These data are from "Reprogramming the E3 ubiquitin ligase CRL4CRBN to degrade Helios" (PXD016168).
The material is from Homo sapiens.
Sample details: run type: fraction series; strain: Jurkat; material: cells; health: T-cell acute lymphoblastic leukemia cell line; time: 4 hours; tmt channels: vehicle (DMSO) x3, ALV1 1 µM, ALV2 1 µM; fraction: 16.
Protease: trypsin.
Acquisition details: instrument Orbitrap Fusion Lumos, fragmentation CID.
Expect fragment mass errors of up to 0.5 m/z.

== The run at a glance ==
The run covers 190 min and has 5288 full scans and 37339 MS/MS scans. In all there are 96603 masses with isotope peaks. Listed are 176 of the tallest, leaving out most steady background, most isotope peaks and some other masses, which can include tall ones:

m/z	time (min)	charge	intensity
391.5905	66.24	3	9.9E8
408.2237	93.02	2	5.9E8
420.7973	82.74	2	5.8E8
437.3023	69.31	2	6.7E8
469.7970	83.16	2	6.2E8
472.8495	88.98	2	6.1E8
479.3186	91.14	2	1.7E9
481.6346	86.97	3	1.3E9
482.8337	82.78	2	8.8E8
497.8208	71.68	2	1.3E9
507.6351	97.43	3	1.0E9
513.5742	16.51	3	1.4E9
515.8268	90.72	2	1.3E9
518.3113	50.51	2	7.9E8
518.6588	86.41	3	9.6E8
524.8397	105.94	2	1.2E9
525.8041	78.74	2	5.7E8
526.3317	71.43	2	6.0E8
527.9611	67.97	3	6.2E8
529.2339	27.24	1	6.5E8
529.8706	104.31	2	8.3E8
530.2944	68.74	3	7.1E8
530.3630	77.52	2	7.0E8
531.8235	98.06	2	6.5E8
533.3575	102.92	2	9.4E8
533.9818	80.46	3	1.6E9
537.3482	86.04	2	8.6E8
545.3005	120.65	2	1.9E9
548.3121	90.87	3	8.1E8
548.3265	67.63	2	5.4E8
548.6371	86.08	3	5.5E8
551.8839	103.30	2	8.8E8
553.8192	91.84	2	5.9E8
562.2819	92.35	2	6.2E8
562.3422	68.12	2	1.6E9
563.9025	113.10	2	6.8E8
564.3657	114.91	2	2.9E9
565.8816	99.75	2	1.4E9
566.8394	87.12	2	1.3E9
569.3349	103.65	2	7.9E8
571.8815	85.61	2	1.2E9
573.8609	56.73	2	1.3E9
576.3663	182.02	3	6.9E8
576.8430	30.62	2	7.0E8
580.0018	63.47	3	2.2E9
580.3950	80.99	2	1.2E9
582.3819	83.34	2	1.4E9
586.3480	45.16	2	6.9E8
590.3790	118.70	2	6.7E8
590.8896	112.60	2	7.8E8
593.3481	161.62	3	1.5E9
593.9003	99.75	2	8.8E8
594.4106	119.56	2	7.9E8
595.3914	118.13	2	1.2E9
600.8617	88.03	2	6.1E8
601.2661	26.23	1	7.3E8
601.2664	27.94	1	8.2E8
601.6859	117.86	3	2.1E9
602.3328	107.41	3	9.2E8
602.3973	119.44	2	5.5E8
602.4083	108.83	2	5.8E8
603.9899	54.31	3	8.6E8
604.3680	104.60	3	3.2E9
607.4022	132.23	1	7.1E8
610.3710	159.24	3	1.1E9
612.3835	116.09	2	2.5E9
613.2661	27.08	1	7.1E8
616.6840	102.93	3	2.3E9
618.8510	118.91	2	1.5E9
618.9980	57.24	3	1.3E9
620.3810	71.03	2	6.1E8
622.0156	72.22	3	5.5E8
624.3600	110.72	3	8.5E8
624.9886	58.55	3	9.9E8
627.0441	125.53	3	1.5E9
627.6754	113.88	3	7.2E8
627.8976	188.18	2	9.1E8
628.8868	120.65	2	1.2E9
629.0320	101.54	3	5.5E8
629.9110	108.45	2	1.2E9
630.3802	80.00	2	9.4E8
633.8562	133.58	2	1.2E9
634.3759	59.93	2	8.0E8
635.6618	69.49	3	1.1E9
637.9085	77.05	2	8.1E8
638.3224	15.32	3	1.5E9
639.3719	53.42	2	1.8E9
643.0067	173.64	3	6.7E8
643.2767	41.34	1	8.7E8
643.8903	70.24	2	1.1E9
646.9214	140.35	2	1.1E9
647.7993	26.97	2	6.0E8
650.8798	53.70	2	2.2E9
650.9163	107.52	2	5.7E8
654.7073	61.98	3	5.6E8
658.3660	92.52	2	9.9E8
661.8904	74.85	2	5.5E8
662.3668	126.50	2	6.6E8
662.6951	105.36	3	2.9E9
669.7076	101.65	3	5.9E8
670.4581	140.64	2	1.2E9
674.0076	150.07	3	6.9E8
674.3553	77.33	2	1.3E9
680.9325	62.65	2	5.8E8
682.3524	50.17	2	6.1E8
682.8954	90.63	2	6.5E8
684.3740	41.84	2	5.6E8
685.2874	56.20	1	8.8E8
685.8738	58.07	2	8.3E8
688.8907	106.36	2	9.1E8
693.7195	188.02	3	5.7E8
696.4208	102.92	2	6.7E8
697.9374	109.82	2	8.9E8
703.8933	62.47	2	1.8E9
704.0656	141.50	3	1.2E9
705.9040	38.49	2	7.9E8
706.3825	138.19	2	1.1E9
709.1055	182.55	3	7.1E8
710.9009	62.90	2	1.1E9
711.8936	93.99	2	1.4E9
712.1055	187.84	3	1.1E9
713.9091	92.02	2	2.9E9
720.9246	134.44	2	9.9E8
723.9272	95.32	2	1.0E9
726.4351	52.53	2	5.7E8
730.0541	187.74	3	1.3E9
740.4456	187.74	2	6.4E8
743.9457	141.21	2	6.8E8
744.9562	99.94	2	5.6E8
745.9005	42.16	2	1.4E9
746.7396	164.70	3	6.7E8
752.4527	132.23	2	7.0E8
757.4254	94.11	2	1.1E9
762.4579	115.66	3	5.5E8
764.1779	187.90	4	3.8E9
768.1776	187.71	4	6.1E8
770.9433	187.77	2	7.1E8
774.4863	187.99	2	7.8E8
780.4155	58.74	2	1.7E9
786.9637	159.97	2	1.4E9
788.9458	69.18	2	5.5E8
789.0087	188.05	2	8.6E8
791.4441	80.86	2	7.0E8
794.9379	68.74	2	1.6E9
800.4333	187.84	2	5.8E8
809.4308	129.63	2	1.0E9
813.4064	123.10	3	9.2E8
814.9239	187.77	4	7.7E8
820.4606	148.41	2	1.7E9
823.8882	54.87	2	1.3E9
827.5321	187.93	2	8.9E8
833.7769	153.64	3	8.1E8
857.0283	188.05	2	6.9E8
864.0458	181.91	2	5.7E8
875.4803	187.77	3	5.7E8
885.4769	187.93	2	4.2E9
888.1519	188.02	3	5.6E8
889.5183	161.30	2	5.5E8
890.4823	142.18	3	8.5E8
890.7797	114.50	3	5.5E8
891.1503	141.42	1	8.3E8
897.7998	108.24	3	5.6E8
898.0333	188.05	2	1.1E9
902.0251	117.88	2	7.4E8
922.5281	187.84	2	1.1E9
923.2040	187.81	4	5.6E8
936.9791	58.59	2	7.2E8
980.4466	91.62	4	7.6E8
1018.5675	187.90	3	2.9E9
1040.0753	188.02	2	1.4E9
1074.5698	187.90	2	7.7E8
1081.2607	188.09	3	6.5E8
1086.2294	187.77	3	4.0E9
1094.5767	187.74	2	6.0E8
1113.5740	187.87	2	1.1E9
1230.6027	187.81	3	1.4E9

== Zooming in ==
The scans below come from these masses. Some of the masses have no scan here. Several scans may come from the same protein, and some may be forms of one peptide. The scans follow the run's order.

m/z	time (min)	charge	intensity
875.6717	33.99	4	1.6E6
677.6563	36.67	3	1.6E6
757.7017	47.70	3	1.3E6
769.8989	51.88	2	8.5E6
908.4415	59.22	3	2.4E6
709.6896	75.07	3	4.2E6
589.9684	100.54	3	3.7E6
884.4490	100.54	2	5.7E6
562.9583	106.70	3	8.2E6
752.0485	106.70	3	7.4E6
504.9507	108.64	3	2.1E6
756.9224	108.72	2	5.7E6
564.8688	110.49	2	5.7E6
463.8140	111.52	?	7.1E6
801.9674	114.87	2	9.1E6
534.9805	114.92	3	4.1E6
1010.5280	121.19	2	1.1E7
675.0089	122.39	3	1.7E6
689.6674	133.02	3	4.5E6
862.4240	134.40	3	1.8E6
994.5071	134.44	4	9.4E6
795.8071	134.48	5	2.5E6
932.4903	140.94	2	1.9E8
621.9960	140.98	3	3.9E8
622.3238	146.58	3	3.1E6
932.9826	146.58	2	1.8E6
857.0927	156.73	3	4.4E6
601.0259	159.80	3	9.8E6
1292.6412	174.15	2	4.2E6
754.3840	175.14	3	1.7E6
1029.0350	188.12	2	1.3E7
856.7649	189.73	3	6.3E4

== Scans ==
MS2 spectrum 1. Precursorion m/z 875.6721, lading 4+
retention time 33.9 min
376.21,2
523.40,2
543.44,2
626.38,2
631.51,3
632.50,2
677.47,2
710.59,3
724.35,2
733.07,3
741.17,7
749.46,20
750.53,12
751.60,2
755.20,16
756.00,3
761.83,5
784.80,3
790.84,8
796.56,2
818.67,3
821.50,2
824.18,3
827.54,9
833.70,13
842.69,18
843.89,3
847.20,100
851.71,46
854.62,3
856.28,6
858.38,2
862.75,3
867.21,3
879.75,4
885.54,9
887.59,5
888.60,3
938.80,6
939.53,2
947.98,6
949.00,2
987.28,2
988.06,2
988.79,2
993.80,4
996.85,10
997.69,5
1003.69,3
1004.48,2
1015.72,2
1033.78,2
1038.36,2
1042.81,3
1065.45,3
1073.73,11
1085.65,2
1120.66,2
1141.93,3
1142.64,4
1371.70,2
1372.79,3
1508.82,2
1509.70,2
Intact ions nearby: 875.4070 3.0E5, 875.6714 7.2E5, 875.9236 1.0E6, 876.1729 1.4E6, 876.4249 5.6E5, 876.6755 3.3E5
Peak identities:
m/z 376.21: y1
m/z 523.40: y2
m/z 631.51: b4
m/z 749.46: y4
m/z 750.53: y4 isotope
m/z 755.20: b13 2+
m/z 818.67: y5-H3PO4
m/z 827.54: b23-H2O 3+ or b23-NH3 3+
m/z 885.54: b25-H3PO4 3+
m/z 887.59: b16 2+
m/z 996.85: y16 2+
m/z 1003.69: y6
m/z 1033.78: y7-H3PO4
m/z 1085.65: b9
m/z 1120.66: y8-H3PO4
m/z 1142.64: b10
m/z 1371.70: b12
m/z 1508.82: b13
m/z 1509.70: b13 isotope
Matches:
1. [TMT6plex]-EGQSPASQAGTQHPPAQATAHSQSS[Phospho]PEFK[TMT6plex] (likely)
2. [TMT6plex]-EGQSPASQAGTQHPPAQATAHSQS[Phospho]SPEFK[TMT6plex] (long shot)
The peaks do not settle the modification site.

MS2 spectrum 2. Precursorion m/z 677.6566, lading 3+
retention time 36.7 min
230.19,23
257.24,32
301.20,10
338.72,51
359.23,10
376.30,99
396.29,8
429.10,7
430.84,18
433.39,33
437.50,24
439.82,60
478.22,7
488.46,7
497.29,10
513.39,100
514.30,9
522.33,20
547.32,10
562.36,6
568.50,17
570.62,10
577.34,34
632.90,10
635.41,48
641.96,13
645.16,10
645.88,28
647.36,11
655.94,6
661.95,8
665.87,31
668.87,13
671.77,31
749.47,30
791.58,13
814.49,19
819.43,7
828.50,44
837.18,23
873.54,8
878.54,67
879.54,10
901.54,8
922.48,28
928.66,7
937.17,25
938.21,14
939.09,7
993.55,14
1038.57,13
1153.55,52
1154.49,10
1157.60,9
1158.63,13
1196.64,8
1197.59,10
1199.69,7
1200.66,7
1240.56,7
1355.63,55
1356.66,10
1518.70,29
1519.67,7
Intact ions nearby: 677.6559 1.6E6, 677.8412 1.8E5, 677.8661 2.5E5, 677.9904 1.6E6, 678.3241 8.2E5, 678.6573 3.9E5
Peak identities:
m/z 257.24: y2 2+
m/z 338.72: y3 2+
m/z 359.23: b1
m/z 376.30: y1
m/z 396.29: y4 2+
m/z 439.82: y5 2+ or b5 2+
m/z 488.46: y6-H2O 2+
m/z 497.29: y6 2+
m/z 513.39: y2
m/z 514.30: y2 isotope
m/z 522.33: b2
m/z 568.50: b7-H2O 2+ or y7-H2O 2+
m/z 577.34: y7 2+ or b7 2+
m/z 632.90: y8-H2O 2+
m/z 635.41: b3
m/z 641.96: y8 2+
m/z 671.77: precursor-H2O 3+
m/z 749.47: b4
m/z 791.58: y4
m/z 819.43: b11-H2O 2+
m/z 828.50: b11 2+
m/z 837.18: y11 2+
m/z 878.54: y5 or b5
m/z 993.55: y6
m/z 1038.57: b6
m/z 1153.55: y7 or b7
m/z 1240.56: b8
m/z 1355.63: b9
m/z 1356.66: b9 isotope
m/z 1518.70: b10
m/z 1519.67: b10 isotope
Matches:
1. [TMT6plex]-EYINEC[Carbamidomethyl]DSDYHK[TMT6plex] (near certain)

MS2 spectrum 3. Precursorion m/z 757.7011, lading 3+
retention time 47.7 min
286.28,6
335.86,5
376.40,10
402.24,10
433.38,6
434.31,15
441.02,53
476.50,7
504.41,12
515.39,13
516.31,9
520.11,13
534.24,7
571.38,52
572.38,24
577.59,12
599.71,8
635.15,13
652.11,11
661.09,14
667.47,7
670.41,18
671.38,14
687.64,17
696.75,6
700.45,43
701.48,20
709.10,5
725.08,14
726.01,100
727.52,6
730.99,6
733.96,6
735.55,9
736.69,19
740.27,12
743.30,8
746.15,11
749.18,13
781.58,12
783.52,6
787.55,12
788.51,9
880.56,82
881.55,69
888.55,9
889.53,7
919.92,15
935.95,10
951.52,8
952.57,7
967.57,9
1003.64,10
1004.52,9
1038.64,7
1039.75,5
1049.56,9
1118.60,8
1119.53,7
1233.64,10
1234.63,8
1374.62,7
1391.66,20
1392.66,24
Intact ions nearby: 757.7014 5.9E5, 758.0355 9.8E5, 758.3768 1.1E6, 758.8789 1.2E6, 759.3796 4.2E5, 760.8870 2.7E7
Peak identities:
m/z 286.28: y4 2+
m/z 335.86: y5 2+
m/z 402.24: b2
m/z 434.31: y3
m/z 441.02: y7 2+
m/z 476.50: y8 2+
m/z 515.39: b3
m/z 520.11: y9 2+
m/z 571.38: y4
m/z 577.59: y10 2+
m/z 635.15: y11 2+
m/z 661.09: b11 2+
m/z 670.41: y5
m/z 700.45: b5
m/z 701.48: b5 isotope
m/z 733.96: y13-H2O 2+
m/z 743.30: y13 2+
m/z 783.52: y6
m/z 787.55: b6
m/z 880.56: y7
m/z 888.55: b7
m/z 919.92: b16 2+
m/z 951.52: y8
m/z 1003.64: b8
m/z 1038.64: y9
m/z 1039.75: y9 isotope
m/z 1118.60: b9
m/z 1233.64: b10
m/z 1234.63: b10 isotope
m/z 1374.62: b12-NH3
m/z 1391.66: b12
Matches:
1. [TMT6plex]-GDIGQSTDDDSAPLVHC[Carbamidomethyl]VR (near certain)

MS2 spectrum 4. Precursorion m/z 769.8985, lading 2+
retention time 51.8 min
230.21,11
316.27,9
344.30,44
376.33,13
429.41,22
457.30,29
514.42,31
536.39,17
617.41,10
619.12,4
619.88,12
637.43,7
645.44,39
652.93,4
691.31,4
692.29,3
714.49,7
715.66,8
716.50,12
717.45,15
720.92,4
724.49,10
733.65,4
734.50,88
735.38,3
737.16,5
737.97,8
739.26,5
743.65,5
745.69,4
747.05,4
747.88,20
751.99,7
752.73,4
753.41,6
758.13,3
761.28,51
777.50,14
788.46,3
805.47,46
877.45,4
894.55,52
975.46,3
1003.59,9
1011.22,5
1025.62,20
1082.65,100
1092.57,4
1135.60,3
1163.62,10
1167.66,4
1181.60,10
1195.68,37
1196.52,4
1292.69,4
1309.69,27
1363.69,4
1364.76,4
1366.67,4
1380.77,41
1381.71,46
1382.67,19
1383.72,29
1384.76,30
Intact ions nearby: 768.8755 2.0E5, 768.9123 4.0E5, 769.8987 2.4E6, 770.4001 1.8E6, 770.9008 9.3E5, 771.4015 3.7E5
Peak identities:
m/z 316.27: a1
m/z 344.30: b1
m/z 376.33: y1
m/z 429.41: a2
m/z 457.30: b2
m/z 514.42: b3
m/z 536.39: y2
m/z 617.41: a4
m/z 637.43: y3
m/z 645.44: b4
m/z 716.50: y4-H2O
m/z 717.45: y4-NH3
m/z 734.50: y4
m/z 735.38: y4 isotope
m/z 761.28: precursor-H2O 2+
m/z 777.50: a5
m/z 788.46: b5-NH3
m/z 805.47: b5
m/z 877.45: y5-NH3
m/z 894.55: y5
m/z 1003.59: b7
m/z 1025.62: y6
m/z 1082.65: y7
m/z 1135.60: a8
m/z 1163.62: b8
m/z 1195.68: y8
m/z 1196.52: y8 isotope
Matches:
1. [TMT6plex]-NIGMC[Carbamidomethyl]PTC[Carbamidomethyl]K[TMT6plex] (near certain)

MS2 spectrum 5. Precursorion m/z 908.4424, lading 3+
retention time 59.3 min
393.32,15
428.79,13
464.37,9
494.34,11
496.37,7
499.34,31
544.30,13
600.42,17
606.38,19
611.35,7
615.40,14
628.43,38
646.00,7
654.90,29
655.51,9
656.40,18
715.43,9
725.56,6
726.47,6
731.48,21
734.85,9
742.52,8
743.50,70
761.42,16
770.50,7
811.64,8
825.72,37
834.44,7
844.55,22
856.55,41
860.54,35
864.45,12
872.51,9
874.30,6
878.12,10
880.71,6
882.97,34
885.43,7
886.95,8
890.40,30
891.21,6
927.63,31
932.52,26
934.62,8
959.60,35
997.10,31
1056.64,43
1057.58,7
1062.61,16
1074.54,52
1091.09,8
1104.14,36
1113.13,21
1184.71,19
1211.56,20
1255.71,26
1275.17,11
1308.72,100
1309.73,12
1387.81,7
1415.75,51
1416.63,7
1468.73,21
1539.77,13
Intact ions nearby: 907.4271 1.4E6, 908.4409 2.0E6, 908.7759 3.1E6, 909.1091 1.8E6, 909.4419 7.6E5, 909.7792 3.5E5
Peak identities:
m/z 428.79: b6 2+
m/z 464.37: b7 2+
m/z 499.34: y4
m/z 544.30: b3
m/z 600.42: y5
m/z 606.38: y10 2+
m/z 615.40: b4
m/z 628.43: b10 2+
m/z 646.00: y11-H2O 2+
m/z 654.90: y11 2+
m/z 715.43: a5
m/z 725.56: b5-H2O
m/z 731.48: y6
m/z 734.85: y12 2+
m/z 743.50: b5
m/z 761.42: y13-H2O 2+
m/z 770.50: y13 2+
m/z 825.72: b13 2+
m/z 834.44: y14 2+
m/z 856.55: b6
m/z 860.54: y7
m/z 882.97: b14 2+
m/z 927.63: b7
m/z 932.52: b15 2+
m/z 934.62: y16 2+
m/z 959.60: y8
m/z 997.10: b16 2+
m/z 1056.64: b8
m/z 1062.61: b17 2+
m/z 1074.54: y9
m/z 1104.14: b18-H2O 2+
m/z 1113.13: b18 2+
m/z 1184.71: b9
m/z 1211.56: y10
m/z 1255.71: b10
m/z 1275.17: b21 2+
m/z 1308.72: y11
m/z 1309.73: y11 isotope
m/z 1415.75: b11
m/z 1416.63: b11 isotope
m/z 1468.73: y12
m/z 1539.77: y13
Matches:
1. [TMT6plex]-EANAQLAEQAC[Carbamidomethyl]PHDVEMTPVQR (near certain)

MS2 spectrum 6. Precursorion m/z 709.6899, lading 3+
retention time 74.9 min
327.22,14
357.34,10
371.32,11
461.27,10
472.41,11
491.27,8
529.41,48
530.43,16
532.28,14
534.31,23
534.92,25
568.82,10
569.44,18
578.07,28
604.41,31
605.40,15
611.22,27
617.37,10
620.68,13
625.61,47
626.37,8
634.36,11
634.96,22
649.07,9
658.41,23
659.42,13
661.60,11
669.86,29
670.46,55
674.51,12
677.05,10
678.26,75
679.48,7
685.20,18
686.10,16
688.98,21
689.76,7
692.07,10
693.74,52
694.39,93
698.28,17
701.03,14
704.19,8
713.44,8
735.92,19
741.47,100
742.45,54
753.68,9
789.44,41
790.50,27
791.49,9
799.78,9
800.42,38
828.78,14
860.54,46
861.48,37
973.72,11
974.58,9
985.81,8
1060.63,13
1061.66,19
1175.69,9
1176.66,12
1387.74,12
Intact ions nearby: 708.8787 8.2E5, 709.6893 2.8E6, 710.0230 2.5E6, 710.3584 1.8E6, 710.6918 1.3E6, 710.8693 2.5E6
Peak identities:
m/z 357.34: y3-H2O
m/z 371.32: b4 2+
m/z 472.41: y4
m/z 491.27: b2
m/z 529.41: y5
m/z 530.43: y5 isotope
m/z 534.31: b7 2+
m/z 568.82: b8-H2O 2+
m/z 578.07: b8 2+
m/z 604.41: b3
m/z 605.40: b3 isotope
m/z 625.61: b9-H2O 2+
m/z 634.36: b9 2+
m/z 658.41: y6
m/z 659.42: y6 isotope
m/z 669.86: b10 2+
m/z 693.74: y13 2+
m/z 713.44: a4
m/z 741.47: b4
m/z 742.45: b4 isotope
m/z 789.44: y7
m/z 790.50: y7 isotope
m/z 828.78: b13 2+
m/z 860.54: y8
m/z 973.72: y9
m/z 974.58: y9 isotope
m/z 1060.63: y10
m/z 1175.69: y11
Matches:
1. [TMT6plex]-C[Carbamidomethyl]TLHPNDSLAMEGPLSR (near certain)

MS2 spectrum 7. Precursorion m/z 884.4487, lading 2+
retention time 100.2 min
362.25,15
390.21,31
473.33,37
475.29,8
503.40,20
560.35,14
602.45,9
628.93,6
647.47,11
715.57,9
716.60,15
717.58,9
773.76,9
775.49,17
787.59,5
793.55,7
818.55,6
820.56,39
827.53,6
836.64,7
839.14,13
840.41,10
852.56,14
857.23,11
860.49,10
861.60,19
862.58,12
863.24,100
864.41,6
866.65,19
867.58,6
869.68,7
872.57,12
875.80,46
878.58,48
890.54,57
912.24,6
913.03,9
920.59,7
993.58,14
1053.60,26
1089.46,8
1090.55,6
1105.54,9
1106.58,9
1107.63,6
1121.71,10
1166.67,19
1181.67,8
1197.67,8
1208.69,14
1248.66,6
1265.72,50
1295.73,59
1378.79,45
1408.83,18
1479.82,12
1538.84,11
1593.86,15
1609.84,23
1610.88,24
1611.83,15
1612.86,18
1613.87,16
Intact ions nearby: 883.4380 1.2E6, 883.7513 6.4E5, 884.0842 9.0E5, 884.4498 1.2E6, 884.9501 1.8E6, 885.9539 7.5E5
Peak identities:
m/z 362.25: a1
m/z 390.21: b1
m/z 473.33: y4
m/z 475.29: a2
m/z 503.40: b2
m/z 560.35: b3
m/z 602.45: y5
m/z 647.47: b4
m/z 715.57: y6
m/z 775.49: b5
m/z 860.49: y7-H2O
m/z 861.60: y7-NH3
m/z 862.58: y7-NH3 isotope
m/z 872.57: b6-H2O
m/z 875.80: precursor-H2O 2+
m/z 878.58: y7
m/z 890.54: b6
m/z 993.58: y8
m/z 1053.60: b7
m/z 1121.71: y9
m/z 1166.67: b8
m/z 1208.69: y10
m/z 1248.66: y11-NH3
m/z 1265.72: y11
m/z 1295.73: b9
m/z 1378.79: y12
m/z 1408.83: b10
m/z 1479.82: b11
m/z 1593.86: b12
Matches:
1. [TMT6plex]-C[Carbamidomethyl]LGSQDYLELANR (near certain)

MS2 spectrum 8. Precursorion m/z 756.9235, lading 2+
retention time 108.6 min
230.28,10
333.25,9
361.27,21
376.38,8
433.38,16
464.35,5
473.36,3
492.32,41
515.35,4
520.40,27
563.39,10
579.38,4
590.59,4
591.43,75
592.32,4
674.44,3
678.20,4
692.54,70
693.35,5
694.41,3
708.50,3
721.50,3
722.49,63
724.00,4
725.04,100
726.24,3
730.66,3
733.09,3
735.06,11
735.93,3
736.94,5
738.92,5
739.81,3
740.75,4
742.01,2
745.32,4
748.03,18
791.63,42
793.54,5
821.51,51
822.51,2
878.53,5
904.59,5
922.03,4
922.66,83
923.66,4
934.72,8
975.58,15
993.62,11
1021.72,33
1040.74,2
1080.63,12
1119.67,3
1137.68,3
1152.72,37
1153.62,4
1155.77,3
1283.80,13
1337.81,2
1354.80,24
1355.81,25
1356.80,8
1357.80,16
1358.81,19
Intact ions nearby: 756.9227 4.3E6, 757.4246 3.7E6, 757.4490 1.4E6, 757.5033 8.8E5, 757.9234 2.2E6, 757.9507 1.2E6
Peak identities:
m/z 333.25: a1
m/z 361.27: b1
m/z 376.38: y1
m/z 433.38: y2
m/z 464.35: a2
m/z 492.32: b2
m/z 520.40: y3
m/z 563.39: a3
m/z 591.43: y4 or b3
m/z 674.44: y5-H2O
m/z 692.54: y5
m/z 693.35: y5 isotope
m/z 722.49: b4
m/z 748.03: precursor-H2O 2+
m/z 791.63: y6
m/z 793.54: a5
m/z 821.51: b5
m/z 822.51: b5 isotope
m/z 922.66: y7
m/z 923.66: y7 isotope
m/z 975.58: b7-H2O
m/z 993.62: b7
m/z 1021.72: y8
m/z 1080.63: b8
m/z 1119.67: b9-H2O
m/z 1137.68: b9
m/z 1152.72: y9
m/z 1153.62: y9 isotope
Matches:
1. [TMT6plex]-MMVMVTASGK[TMT6plex] (near certain)

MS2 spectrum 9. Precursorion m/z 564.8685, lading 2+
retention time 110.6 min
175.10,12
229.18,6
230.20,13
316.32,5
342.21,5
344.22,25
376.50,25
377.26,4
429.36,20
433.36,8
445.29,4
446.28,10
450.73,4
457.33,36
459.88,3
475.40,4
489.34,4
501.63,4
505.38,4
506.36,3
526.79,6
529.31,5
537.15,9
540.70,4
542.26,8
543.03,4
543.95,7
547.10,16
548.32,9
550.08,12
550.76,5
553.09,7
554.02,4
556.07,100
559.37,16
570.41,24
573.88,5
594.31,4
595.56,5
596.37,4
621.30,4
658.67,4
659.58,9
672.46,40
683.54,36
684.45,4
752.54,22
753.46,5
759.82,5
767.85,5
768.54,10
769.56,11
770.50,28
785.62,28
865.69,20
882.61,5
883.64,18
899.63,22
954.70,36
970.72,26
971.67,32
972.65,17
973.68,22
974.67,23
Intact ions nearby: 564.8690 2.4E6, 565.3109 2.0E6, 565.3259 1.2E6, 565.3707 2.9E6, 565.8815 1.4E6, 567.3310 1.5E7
Peak identities:
m/z 175.10: y1
m/z 229.18: y2-NH3
m/z 316.32: a1
m/z 342.21: y3-NH3
m/z 344.22: b1
m/z 429.36: a2
m/z 446.28: y4
m/z 457.33: b2
m/z 556.07: precursor-H2O 2+
m/z 559.37: y5
m/z 570.41: b3
m/z 672.46: y6
m/z 683.54: b4
m/z 684.45: b4 isotope
m/z 752.54: b5-H2O
m/z 768.54: y7-NH3
m/z 770.50: b5
m/z 785.62: y7
m/z 865.69: b6-H2O
m/z 883.64: b6
m/z 954.70: b7
Matches:
1. [TMT6plex]-NIIISLAR (near certain)

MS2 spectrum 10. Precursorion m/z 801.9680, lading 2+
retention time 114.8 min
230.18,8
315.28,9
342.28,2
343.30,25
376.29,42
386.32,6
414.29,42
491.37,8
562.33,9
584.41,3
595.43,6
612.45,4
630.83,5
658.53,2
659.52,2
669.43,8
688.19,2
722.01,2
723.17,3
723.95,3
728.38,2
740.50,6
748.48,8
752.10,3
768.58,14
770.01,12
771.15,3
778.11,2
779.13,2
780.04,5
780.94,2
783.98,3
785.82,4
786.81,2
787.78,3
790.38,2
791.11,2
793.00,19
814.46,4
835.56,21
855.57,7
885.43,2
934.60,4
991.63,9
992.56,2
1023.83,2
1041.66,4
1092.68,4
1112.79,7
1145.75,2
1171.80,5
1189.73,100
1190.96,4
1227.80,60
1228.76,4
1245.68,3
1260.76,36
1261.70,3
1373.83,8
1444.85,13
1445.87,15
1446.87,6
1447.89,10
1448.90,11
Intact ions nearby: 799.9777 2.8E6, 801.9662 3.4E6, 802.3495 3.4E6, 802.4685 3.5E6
Peak identities:
m/z 315.28: a1
m/z 343.30: b1
m/z 376.29: y1
m/z 386.32: a2
m/z 414.29: b2
m/z 491.37: y2
m/z 562.33: y3
m/z 584.41: a4
m/z 612.45: b4
m/z 630.83: y10 2+
m/z 669.43: b5
m/z 740.50: a6
m/z 748.48: y4
m/z 768.58: b6
m/z 793.00: precursor-H2O 2+
m/z 835.56: y5
m/z 855.57: b7
m/z 934.60: y6
m/z 991.63: y7
m/z 992.56: y7 isotope
m/z 1041.66: b8
m/z 1092.68: y8
m/z 1112.79: b9
m/z 1171.80: y9-H2O
m/z 1189.73: y9
m/z 1227.80: b10
m/z 1228.76: b10 isotope
m/z 1260.76: y10
m/z 1261.70: y10 isotope
Matches:
1. [TMT6plex]-LAPTGVSWADK[TMT6plex] (near certain)

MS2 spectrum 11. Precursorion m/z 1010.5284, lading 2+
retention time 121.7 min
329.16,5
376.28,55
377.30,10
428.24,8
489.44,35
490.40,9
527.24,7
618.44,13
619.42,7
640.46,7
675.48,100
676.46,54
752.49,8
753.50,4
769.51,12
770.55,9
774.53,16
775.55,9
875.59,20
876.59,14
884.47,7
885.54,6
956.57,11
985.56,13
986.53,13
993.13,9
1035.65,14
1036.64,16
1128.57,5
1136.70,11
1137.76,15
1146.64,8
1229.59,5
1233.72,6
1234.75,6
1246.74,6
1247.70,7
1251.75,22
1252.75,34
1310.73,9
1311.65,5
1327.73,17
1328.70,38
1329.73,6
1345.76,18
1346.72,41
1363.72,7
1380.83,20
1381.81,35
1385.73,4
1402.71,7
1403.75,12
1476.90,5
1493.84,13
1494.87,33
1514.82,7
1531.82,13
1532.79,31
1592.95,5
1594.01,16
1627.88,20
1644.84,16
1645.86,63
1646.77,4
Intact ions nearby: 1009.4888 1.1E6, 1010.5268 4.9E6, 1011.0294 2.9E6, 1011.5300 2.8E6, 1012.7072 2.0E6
Peak identities:
m/z 329.16: b3
m/z 376.28: y1
m/z 377.30: y1 isotope
m/z 428.24: b4
m/z 489.44: y2
m/z 490.40: y2 isotope
m/z 527.24: b5
m/z 618.44: y3
m/z 619.42: y3 isotope
m/z 640.46: b6
m/z 675.48: y4
m/z 676.46: y4 isotope
m/z 752.49: b7-NH3
m/z 753.50: b7-NH3 isotope
m/z 769.51: b7
m/z 774.53: y5
m/z 775.55: y5 isotope
m/z 875.59: y6
m/z 876.59: y6 isotope
m/z 884.47: b8
m/z 985.56: b9
m/z 1035.65: y7
m/z 1128.57: b10-NH3
m/z 1136.70: y8
m/z 1229.59: b11-NH3
m/z 1233.72: y9-H2O
m/z 1234.75: y9-NH3
m/z 1246.74: b11
m/z 1251.75: y9
m/z 1327.73: b12-H2O
m/z 1328.70: b12-NH3
m/z 1329.73: b12-NH3 isotope
m/z 1345.76: b12
m/z 1363.72: y10-NH3
m/z 1380.83: y10
m/z 1385.73: b13-NH3
m/z 1402.71: b13
m/z 1476.90: y11-NH3
m/z 1493.84: y11
m/z 1514.82: b14-NH3
m/z 1531.82: b14
m/z 1592.95: y12
m/z 1627.88: b15-NH3
m/z 1644.84: b15
Matches:
1. NVDVVLEDTC[Carbamidomethyl]TVGEIK[TMT6plex] (near certain)

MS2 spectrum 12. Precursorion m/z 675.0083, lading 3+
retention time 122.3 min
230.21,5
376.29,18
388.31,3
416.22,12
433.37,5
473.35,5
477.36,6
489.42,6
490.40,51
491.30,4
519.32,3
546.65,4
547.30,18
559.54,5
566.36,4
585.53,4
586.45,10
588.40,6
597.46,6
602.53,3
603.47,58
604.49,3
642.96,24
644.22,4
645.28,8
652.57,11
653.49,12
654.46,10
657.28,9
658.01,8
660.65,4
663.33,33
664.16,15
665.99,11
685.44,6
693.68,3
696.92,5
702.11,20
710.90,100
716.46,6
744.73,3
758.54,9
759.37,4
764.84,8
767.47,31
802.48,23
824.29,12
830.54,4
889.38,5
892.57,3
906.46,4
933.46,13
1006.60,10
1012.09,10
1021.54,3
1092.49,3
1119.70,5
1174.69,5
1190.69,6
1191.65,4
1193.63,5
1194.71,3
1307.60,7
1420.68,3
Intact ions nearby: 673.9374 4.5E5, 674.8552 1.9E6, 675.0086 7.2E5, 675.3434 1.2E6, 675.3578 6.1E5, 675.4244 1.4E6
Peak identities:
m/z 376.29: y1
m/z 416.22: y5 2+
m/z 473.35: y2-NH3
m/z 490.40: y2
m/z 491.30: y2 isotope
m/z 559.54: y8 2+
m/z 586.45: y3-NH3
m/z 588.40: b11-H2O 2+
m/z 597.46: b11 2+
m/z 603.47: y3
m/z 604.49: y3 isotope
m/z 645.28: b12-H2O 2+
m/z 652.57: y10-H2O 2+
m/z 696.92: y11 2+
m/z 702.11: b13-H2O 2+ or b6
m/z 710.90: b13 2+
m/z 716.46: y4
m/z 758.54: b14-H2O 2+
m/z 767.47: b14 2+
m/z 802.48: y13-H2O 2+
m/z 824.29: b15 2+
m/z 830.54: y5
m/z 889.38: b8-NH3
m/z 906.46: b8
m/z 1021.54: b9
m/z 1092.49: b10
m/z 1193.63: b11
m/z 1194.71: b11 isotope
m/z 1307.60: b12
m/z 1420.68: b13
Matches:
1. QLC[Carbamidomethyl]DNAGFDATNILNK[TMT6plex] (near certain)

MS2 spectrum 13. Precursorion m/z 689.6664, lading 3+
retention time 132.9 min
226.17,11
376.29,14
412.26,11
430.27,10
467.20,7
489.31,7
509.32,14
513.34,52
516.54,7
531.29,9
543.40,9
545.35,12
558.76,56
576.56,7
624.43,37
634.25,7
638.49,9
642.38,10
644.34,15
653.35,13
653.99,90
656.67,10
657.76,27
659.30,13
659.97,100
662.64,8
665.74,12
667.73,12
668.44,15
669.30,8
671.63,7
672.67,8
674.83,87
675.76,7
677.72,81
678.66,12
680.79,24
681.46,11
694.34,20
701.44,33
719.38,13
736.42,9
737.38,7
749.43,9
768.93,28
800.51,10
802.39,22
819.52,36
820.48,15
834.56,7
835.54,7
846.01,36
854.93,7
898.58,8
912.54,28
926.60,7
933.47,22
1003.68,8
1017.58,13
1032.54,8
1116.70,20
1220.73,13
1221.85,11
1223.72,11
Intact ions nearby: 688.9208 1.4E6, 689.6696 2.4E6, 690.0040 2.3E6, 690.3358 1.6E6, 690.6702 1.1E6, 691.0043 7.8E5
Peak identities: no assignments
Matches: unidentified

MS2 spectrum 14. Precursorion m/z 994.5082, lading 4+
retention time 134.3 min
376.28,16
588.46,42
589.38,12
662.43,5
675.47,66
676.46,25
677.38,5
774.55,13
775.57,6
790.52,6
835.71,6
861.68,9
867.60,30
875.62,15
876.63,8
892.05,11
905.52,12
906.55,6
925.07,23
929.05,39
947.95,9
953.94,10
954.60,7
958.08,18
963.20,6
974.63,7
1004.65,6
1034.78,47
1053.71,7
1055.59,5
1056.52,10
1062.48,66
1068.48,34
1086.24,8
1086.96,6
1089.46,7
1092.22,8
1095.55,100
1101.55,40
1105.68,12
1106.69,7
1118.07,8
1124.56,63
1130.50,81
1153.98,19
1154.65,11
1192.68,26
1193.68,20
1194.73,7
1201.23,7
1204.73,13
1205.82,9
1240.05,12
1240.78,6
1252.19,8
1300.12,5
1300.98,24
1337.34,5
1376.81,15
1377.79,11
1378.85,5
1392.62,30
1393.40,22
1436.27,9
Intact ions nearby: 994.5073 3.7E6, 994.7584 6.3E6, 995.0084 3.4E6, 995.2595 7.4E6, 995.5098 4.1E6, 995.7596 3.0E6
Peak identities:
m/z 376.28: y1
m/z 588.46: y3
m/z 589.38: y3 isotope
m/z 662.43: b4
m/z 675.47: y4
m/z 676.46: y4 isotope
m/z 774.55: y5
m/z 775.57: y5 isotope
m/z 790.52: b5
m/z 867.60: y23 3+
m/z 875.62: y6
m/z 876.63: y6 isotope
m/z 905.52: b6
m/z 906.55: b6 isotope
m/z 953.94: b26 3+
m/z 974.63: b7-H2O
m/z 1004.65: y7
m/z 1105.68: b8
m/z 1106.69: b8 isotope
m/z 1153.98: y20 2+ or b20 2+
m/z 1192.68: b9
m/z 1193.68: b9 isotope
m/z 1204.73: y9
m/z 1205.82: y9 isotope
m/z 1240.05: b22 2+
m/z 1300.12: y23 2+
m/z 1376.81: b11
m/z 1377.79: b11 isotope
m/z 1392.62: y25 2+
Matches:
1. [TMT6plex]-LSTMQDSLSPSPPVSSHPLDGDGHVSLETVSPDK[TMT6plex] (very likely)

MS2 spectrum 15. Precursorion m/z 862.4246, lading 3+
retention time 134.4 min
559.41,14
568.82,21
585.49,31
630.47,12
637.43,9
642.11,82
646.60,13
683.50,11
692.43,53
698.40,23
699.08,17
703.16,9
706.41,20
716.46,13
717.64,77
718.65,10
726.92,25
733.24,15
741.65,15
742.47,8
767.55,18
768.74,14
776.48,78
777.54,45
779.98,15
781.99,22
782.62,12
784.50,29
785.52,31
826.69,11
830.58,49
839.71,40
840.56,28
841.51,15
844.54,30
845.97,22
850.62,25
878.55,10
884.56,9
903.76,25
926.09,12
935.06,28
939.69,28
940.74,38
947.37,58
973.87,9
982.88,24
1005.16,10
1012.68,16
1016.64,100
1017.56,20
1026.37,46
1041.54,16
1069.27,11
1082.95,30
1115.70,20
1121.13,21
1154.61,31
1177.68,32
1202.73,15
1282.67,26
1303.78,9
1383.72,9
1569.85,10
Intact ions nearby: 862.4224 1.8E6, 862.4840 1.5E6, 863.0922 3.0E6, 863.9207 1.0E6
Peak identities:
m/z 559.41: y5
m/z 630.47: y6
m/z 642.11: b10 2+
m/z 683.50: b11-H2O 2+
m/z 692.43: b11 2+
m/z 716.46: y14 2+
m/z 717.64: y7
m/z 718.65: y7 isotope
m/z 726.92: b12-H2O 2+
m/z 776.48: b13-H2O 2+
m/z 785.52: b13 2+
m/z 830.58: y8
m/z 878.55: b15 2+
m/z 884.56: y9-NH3
m/z 926.09: b16-H2O 2+
m/z 935.06: b16 2+
m/z 1005.16: b18-H2O 2+
m/z 1016.64: y10
m/z 1017.56: y10 isotope
m/z 1041.54: b8
m/z 1115.70: y11
m/z 1121.13: b20 2+
m/z 1154.61: b9
m/z 1177.68: b21 2+
m/z 1202.73: y12
m/z 1282.67: b10
m/z 1303.78: y13
m/z 1383.72: b11
m/z 1569.85: b13
Matches:
1. [TMT6plex]-TMM[Oxidation]AC[Carbamidomethyl]GGSIQTSVN[Deamidated]ALSADVLGR (toss-up)
2. [TMT6plex]-TM[Oxidation]MAC[Carbamidomethyl]GGSIQTSVN[Deamidated]ALSADVLGR (toss-up)
The peaks do not settle the modification site.

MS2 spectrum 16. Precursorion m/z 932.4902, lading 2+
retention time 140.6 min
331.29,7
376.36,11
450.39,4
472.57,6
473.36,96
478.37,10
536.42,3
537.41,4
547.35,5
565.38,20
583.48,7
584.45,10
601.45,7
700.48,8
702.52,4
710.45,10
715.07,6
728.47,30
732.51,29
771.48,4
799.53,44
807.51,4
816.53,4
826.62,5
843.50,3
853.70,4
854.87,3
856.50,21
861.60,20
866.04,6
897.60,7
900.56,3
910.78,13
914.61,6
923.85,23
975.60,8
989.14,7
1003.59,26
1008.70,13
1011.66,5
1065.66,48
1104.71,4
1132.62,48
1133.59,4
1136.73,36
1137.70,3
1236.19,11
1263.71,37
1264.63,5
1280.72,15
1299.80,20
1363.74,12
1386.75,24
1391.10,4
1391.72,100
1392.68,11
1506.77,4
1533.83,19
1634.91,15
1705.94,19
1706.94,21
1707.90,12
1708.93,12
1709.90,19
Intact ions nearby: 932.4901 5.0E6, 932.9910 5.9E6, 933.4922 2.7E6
Peak identities:
m/z 331.29: b1
m/z 376.36: y1
m/z 450.39: a2
m/z 473.36: y2
m/z 478.37: b2
m/z 537.41: a3
m/z 547.35: b3-H2O
m/z 565.38: b3
m/z 583.48: y3-H2O
m/z 584.45: y3-NH3
m/z 601.45: y3
m/z 700.48: a4
m/z 710.45: b4-H2O
m/z 728.47: b4
m/z 732.51: y4
m/z 771.48: a5
m/z 799.53: b5
m/z 843.50: y5-H2O
m/z 856.50: b6
m/z 861.60: y5
m/z 923.85: precursor-H2O 2+
m/z 975.60: a7
m/z 1003.59: b7
m/z 1008.70: y6
m/z 1065.66: y7
m/z 1104.71: a8
m/z 1132.62: b8
m/z 1133.59: b8 isotope
m/z 1136.73: y8
m/z 1137.70: y8 isotope
m/z 1263.71: b9
m/z 1264.63: b9 isotope
m/z 1299.80: y9
m/z 1363.74: a10
m/z 1386.75: y10
m/z 1391.72: b10
m/z 1392.68: b10 isotope
m/z 1533.83: y11
Matches:
1. [TMT6plex]-TFSYAGFEMQPK[TMT6plex] (near certain)

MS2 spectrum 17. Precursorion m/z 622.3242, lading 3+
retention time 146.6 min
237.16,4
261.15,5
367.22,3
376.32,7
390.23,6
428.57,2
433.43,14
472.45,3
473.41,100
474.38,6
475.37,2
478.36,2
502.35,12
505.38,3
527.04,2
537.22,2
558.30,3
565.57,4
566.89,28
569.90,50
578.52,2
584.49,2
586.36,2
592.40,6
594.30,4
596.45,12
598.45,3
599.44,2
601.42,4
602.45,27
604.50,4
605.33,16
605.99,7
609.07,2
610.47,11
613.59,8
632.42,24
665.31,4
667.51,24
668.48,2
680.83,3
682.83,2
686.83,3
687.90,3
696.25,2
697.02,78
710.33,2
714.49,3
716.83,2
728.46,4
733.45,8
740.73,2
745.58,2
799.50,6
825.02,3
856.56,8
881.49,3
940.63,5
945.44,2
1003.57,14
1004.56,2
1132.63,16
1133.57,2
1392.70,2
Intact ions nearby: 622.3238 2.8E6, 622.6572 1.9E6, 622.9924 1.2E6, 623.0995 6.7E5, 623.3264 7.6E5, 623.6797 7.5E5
Relative to scan 16, this peptide measures about 0.98 Da heavier. Recurring here: that scan's b2, b4, b5, b6, b7, b8, y1 and y2.
Peak identities:
m/z 237.16: y2 2+
m/z 367.22: y4 2+
m/z 376.32: y1
m/z 473.41: y2
m/z 474.38: y2 isotope
m/z 478.36: b2
m/z 502.35: b7 2+
m/z 505.38: y6 2+
m/z 566.89: b8 2+
m/z 602.45: y3
m/z 632.42: b9 2+
m/z 697.02: b10 2+
m/z 728.46: b4
m/z 733.45: y4
m/z 799.50: b5
m/z 856.56: b6
m/z 1003.57: b7
m/z 1004.56: b7 isotope
m/z 1132.63: b8
m/z 1133.57: b8 isotope
m/z 1392.70: b10
Matches:
1. [TMT6plex]-TFSYAGFEMQ[Deamidated]PK[TMT6plex] (near certain)

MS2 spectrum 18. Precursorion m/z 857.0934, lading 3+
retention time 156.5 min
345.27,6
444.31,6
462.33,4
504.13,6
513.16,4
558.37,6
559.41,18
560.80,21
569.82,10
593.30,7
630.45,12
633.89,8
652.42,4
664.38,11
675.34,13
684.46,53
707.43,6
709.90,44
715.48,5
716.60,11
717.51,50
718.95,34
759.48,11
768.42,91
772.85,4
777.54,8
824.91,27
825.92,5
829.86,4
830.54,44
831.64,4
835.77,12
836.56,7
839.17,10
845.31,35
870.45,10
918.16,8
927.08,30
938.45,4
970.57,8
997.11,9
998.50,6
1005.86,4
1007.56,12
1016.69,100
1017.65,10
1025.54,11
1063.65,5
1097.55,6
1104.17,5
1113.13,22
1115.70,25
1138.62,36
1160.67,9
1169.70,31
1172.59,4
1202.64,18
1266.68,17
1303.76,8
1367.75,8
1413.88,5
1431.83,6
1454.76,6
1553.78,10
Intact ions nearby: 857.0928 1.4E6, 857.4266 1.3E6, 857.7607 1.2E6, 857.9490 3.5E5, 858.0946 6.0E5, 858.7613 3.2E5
Peak identities:
m/z 345.27: y3
m/z 462.33: b2
m/z 558.37: y11 2+
m/z 559.41: y5
m/z 569.82: b9 2+
m/z 593.30: b3
m/z 630.45: y6
m/z 633.89: b10 2+
m/z 652.42: y13 2+
m/z 664.38: b4
m/z 675.34: b11-H2O 2+
m/z 684.46: b11 2+
m/z 707.43: y14-H2O 2+
m/z 716.60: y14 2+
m/z 717.51: y7
m/z 718.95: b12-H2O 2+
m/z 768.42: b13-H2O 2+
m/z 777.54: b13 2+
m/z 830.54: y8
m/z 831.64: y8 isotope
m/z 845.31: y17 2+
m/z 870.45: b15 2+
m/z 918.16: b16-H2O 2+
m/z 927.08: b16 2+
m/z 938.45: b7
m/z 970.57: b17 2+
m/z 997.11: b18-H2O 2+
m/z 1007.56: b8-H2O
m/z 1016.69: y10
m/z 1017.65: y10 isotope
m/z 1025.54: b8
m/z 1063.65: b19 2+
m/z 1104.17: b20-H2O 2+
m/z 1113.13: b20 2+
m/z 1115.70: y11
m/z 1138.62: b9
m/z 1160.67: b21-H2O 2+
m/z 1169.70: b21 2+
m/z 1202.64: y12
m/z 1266.68: b10
m/z 1303.76: y13
m/z 1367.75: b11
m/z 1413.88: y14-H2O
m/z 1431.83: y14
m/z 1454.76: b12
m/z 1553.78: b13
Matches:
1. [TMT6plex]-TMMAC[Carbamidomethyl]GGSIQTSVN[Deamidated]ALSADVLGR (very likely)

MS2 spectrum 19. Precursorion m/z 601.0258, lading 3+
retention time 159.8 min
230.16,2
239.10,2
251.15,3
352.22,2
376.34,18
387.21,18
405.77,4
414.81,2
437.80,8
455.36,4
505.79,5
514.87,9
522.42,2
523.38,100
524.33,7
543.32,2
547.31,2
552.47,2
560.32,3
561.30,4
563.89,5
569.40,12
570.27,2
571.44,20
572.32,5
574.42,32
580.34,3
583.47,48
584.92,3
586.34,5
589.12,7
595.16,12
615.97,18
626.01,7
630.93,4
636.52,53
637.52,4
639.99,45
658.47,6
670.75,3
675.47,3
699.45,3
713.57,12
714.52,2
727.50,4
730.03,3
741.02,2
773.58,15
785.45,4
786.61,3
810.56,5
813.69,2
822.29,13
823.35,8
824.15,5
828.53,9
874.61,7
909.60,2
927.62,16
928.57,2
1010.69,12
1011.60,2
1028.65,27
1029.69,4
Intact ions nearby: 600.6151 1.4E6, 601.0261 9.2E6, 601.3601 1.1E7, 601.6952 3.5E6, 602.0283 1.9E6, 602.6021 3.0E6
Peak identities:
m/z 376.34: y1
m/z 387.21: y4 2+
m/z 414.81: b6 2+
m/z 437.80: y5 2+
m/z 514.87: b8 2+
m/z 523.38: y2
m/z 524.33: y2 isotope
m/z 571.44: b3
m/z 574.42: b9-H2O 2+
m/z 583.47: b9 2+
m/z 595.16: precursor-H2O 3+
m/z 615.97: y9 2+
m/z 636.52: y3
m/z 637.52: y3 isotope
m/z 639.99: b10 2+
m/z 658.47: b4
m/z 713.57: b11 2+
m/z 727.50: b5
m/z 730.03: y11 2+
m/z 773.58: y4
m/z 810.56: b6-H2O
m/z 828.53: b6
m/z 874.61: y5
m/z 909.60: b7-H2O
m/z 927.62: b7
m/z 928.57: b7 isotope
m/z 1010.69: b8-H2O
m/z 1011.60: b8-H2O isotope
m/z 1028.65: b8
m/z 1029.69: b8 isotope
Matches:
1. [TMT6plex]-LLDSS[Dehydrated]TVTHLFK[TMT6plex] (toss-up)
2. [TMT6plex]-LLDSST[Dehydrated]VTHLFK[TMT6plex] (long shot)
The peaks do not settle the modification site.

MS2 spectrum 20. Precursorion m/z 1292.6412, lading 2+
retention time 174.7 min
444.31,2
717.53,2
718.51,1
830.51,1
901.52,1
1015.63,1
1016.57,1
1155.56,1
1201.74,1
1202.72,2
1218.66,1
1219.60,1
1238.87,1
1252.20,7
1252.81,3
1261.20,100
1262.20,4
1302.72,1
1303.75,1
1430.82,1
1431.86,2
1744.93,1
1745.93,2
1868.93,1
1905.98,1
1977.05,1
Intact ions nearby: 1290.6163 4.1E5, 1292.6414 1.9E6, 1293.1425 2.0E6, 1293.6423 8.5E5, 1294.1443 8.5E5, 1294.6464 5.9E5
Peak identities:
m/z 830.51: y8
m/z 901.52: y9
m/z 1015.63: y10
Matches:
1. [TMT6plex]-TMM[Oxidation]AC[Carbamidomethyl]GGSIQTSVNALSADVLGR (toss-up)
2. [TMT6plex]-TM[Oxidation]MAC[Carbamidomethyl]GGSIQTSVNALSADVLGR (toss-up)
The peaks do not settle the modification site.

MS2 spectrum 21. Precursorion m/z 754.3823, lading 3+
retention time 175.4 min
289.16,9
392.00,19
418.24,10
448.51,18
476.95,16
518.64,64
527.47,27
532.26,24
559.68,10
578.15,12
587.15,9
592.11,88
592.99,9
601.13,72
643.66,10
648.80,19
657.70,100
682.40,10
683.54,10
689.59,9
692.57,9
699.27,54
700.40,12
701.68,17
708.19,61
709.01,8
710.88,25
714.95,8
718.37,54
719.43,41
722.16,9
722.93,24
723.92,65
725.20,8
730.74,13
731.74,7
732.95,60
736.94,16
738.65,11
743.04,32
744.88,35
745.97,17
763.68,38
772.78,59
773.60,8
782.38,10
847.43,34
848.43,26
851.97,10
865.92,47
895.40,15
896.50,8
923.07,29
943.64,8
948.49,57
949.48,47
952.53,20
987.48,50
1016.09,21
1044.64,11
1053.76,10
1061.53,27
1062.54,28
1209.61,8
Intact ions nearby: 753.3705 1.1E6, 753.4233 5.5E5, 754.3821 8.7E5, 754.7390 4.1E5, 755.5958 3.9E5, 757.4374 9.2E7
Peak identities:
m/z 289.16: y3
m/z 392.00: b5 2+
m/z 418.24: y4
m/z 448.51: b6 2+
m/z 476.95: b7 2+
m/z 527.47: b8 2+
m/z 532.26: y5
m/z 601.13: b9 2+
m/z 657.70: b10 2+
m/z 708.19: b11 2+
m/z 718.37: y6
m/z 763.68: b12-H2O 2+
m/z 772.78: b12 2+
m/z 782.38: b5
m/z 847.43: y7
m/z 865.92: b13 2+
m/z 895.40: b6
m/z 896.50: b6 isotope
m/z 948.49: y8
m/z 952.53: b7
m/z 987.48: b15 2+
m/z 1053.76: b8
m/z 1061.53: y9
Matches:
1. [TMT6plex]-HGVC[Carbamidomethyl]VLGTFITEWNEGGR (near certain)

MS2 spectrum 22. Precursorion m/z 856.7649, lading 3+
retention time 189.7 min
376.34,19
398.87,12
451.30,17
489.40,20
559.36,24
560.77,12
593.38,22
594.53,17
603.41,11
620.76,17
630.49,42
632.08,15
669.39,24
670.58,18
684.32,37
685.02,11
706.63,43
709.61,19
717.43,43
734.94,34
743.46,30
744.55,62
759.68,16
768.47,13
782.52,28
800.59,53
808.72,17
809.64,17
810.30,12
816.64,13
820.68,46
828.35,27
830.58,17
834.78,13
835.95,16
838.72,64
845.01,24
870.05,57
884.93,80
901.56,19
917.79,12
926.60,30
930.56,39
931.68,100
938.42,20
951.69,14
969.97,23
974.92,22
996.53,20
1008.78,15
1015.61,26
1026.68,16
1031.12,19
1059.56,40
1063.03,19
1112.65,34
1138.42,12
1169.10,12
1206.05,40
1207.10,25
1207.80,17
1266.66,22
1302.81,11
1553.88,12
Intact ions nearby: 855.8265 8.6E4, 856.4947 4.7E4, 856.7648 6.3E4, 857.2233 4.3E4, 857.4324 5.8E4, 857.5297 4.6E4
Against scan 18, the neutral mass is about 0.99 Da lighter. Shared peaks include that scan's b13, b15 2+, b16 2+, b20 2+, y5, y6, y7 and y8.
Peak identities:
m/z 451.30: y9 2+
m/z 559.36: y5
m/z 593.38: b3
m/z 630.49: y6
m/z 684.32: b11 2+
m/z 717.43: y7
m/z 768.47: b13-H2O 2+
m/z 830.58: y8
m/z 834.78: b14 2+
m/z 870.05: b15 2+
m/z 901.56: y9
m/z 926.60: b16 2+
m/z 938.42: b7
m/z 969.97: b17 2+
m/z 996.53: b18-H2O 2+
m/z 1015.61: y10
m/z 1063.03: b19 2+
m/z 1112.65: b20 2+
m/z 1138.42: b9
m/z 1169.10: b21 2+
m/z 1266.66: b10
m/z 1302.81: y13
m/z 1553.88: b13
Matches:
1. [TMT6plex]-TMMAC[Carbamidomethyl]GGSIQTSVNALSADVLGR (very likely)

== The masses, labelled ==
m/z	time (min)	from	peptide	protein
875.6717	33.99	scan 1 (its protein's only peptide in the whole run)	[TMT6plex]-EGQSPASQAGTQHPPAQATAHSQSS[Phospho]PEFK[TMT6plex] (site uncertain)	RIN3 (rests on one peptide)
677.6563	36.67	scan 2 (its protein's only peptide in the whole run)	[TMT6plex]-EYINEC[Carbamidomethyl]DSDYHK[TMT6plex]	USP9Y (rests on one peptide)
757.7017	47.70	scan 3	[TMT6plex]-GDIGQSTDDDSAPLVHC[Carbamidomethyl]VR	HTT
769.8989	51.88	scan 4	[TMT6plex]-NIGMC[Carbamidomethyl]PTC[Carbamidomethyl]K[TMT6plex]	TRAFD1
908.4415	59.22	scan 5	[TMT6plex]-EANAQLAEQAC[Carbamidomethyl]PHDVEMTPVQR	LLGL1
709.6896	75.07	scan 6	[TMT6plex]-C[Carbamidomethyl]TLHPNDSLAMEGPLSR	LLGL1
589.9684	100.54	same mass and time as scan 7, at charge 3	[TMT6plex]-C[Carbamidomethyl]LGSQDYLELANR	SCAPER
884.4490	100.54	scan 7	[TMT6plex]-C[Carbamidomethyl]LGSQDYLELANR	SCAPER
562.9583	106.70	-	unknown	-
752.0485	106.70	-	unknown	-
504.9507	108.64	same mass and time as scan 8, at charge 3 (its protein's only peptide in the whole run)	[TMT6plex]-MMVMVTASGK[TMT6plex]	EMC1 (rests on one peptide)
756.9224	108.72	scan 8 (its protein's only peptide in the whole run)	[TMT6plex]-MMVMVTASGK[TMT6plex]	EMC1 (rests on one peptide)
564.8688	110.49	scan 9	[TMT6plex]-NIIISLAR	HTT
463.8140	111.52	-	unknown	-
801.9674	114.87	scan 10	[TMT6plex]-LAPTGVSWADK[TMT6plex]	SCAPER
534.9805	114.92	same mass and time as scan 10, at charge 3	[TMT6plex]-LAPTGVSWADK[TMT6plex]	SCAPER
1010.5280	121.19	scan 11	NVDVVLEDTC[Carbamidomethyl]TVGEIK[TMT6plex]	FAF1
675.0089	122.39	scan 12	QLC[Carbamidomethyl]DNAGFDATNILNK[TMT6plex]	CCT7
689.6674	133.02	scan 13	unknown	-
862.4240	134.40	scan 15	[TMT6plex]-TMM[Oxidation]AC[Carbamidomethyl]GGSIQTSVN[Deamidated]ALSADVLGR (site uncertain)	CCT7
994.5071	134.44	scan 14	[TMT6plex]-LSTMQDSLSPSPPVSSHPLDGDGHVSLETVSPDK[TMT6plex]	HTT
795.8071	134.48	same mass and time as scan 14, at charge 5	[TMT6plex]-LSTMQDSLSPSPPVSSHPLDGDGHVSLETVSPDK[TMT6plex]	HTT
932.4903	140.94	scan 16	[TMT6plex]-TFSYAGFEMQPK[TMT6plex]	CCT7
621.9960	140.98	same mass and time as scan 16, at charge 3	[TMT6plex]-TFSYAGFEMQPK[TMT6plex]	CCT7
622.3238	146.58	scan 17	[TMT6plex]-TFSYAGFEMQ[Deamidated]PK[TMT6plex]	CCT7
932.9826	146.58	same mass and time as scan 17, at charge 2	[TMT6plex]-TFSYAGFEMQ[Deamidated]PK[TMT6plex]	CCT7
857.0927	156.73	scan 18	[TMT6plex]-TMMAC[Carbamidomethyl]GGSIQTSVN[Deamidated]ALSADVLGR	CCT7
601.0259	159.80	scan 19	[TMT6plex]-LLDSS[Dehydrated]TVTHLFK[TMT6plex] (site uncertain)	PSMA6
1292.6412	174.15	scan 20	[TMT6plex]-TMM[Oxidation]AC[Carbamidomethyl]GGSIQTSVNALSADVLGR (site uncertain)	CCT7
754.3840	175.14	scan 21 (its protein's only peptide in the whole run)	[TMT6plex]-HGVC[Carbamidomethyl]VLGTFITEWNEGGR	ENGASE (rests on one peptide)
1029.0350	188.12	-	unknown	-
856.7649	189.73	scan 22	[TMT6plex]-TMMAC[Carbamidomethyl]GGSIQTSVNALSADVLGR	CCT7

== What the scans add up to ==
- Scans 3, 9 and 14: 3 peptides of Huntingtin (HTT, P42858). These scans cover residues 668-686, 2064-2097 and 2394-2401 of its 3142 residues.
- Scans 5 and 6: 2 peptides of Lethal(2) giant larvae protein homolog 1 (LLGL1, Q15334). These scans cover residues 636-652 and 687-708 of its 1064 residues.
- Scans 7 and 10: 2 peptides of S phase cyclin A-associated protein in the endoplasmic reticulum (SCAPER, Q9BY12). These scans cover residues 215-225 and 1369-1381 of its 1400 residues.
- Scans 12, 15, 16, 17, 18, 20 and 22: 3 peptides of T-complex protein 1 subunit eta (CCT7, Q99832). These scans cover residues 219-230, 322-344 and 448-463 of its 543 residues.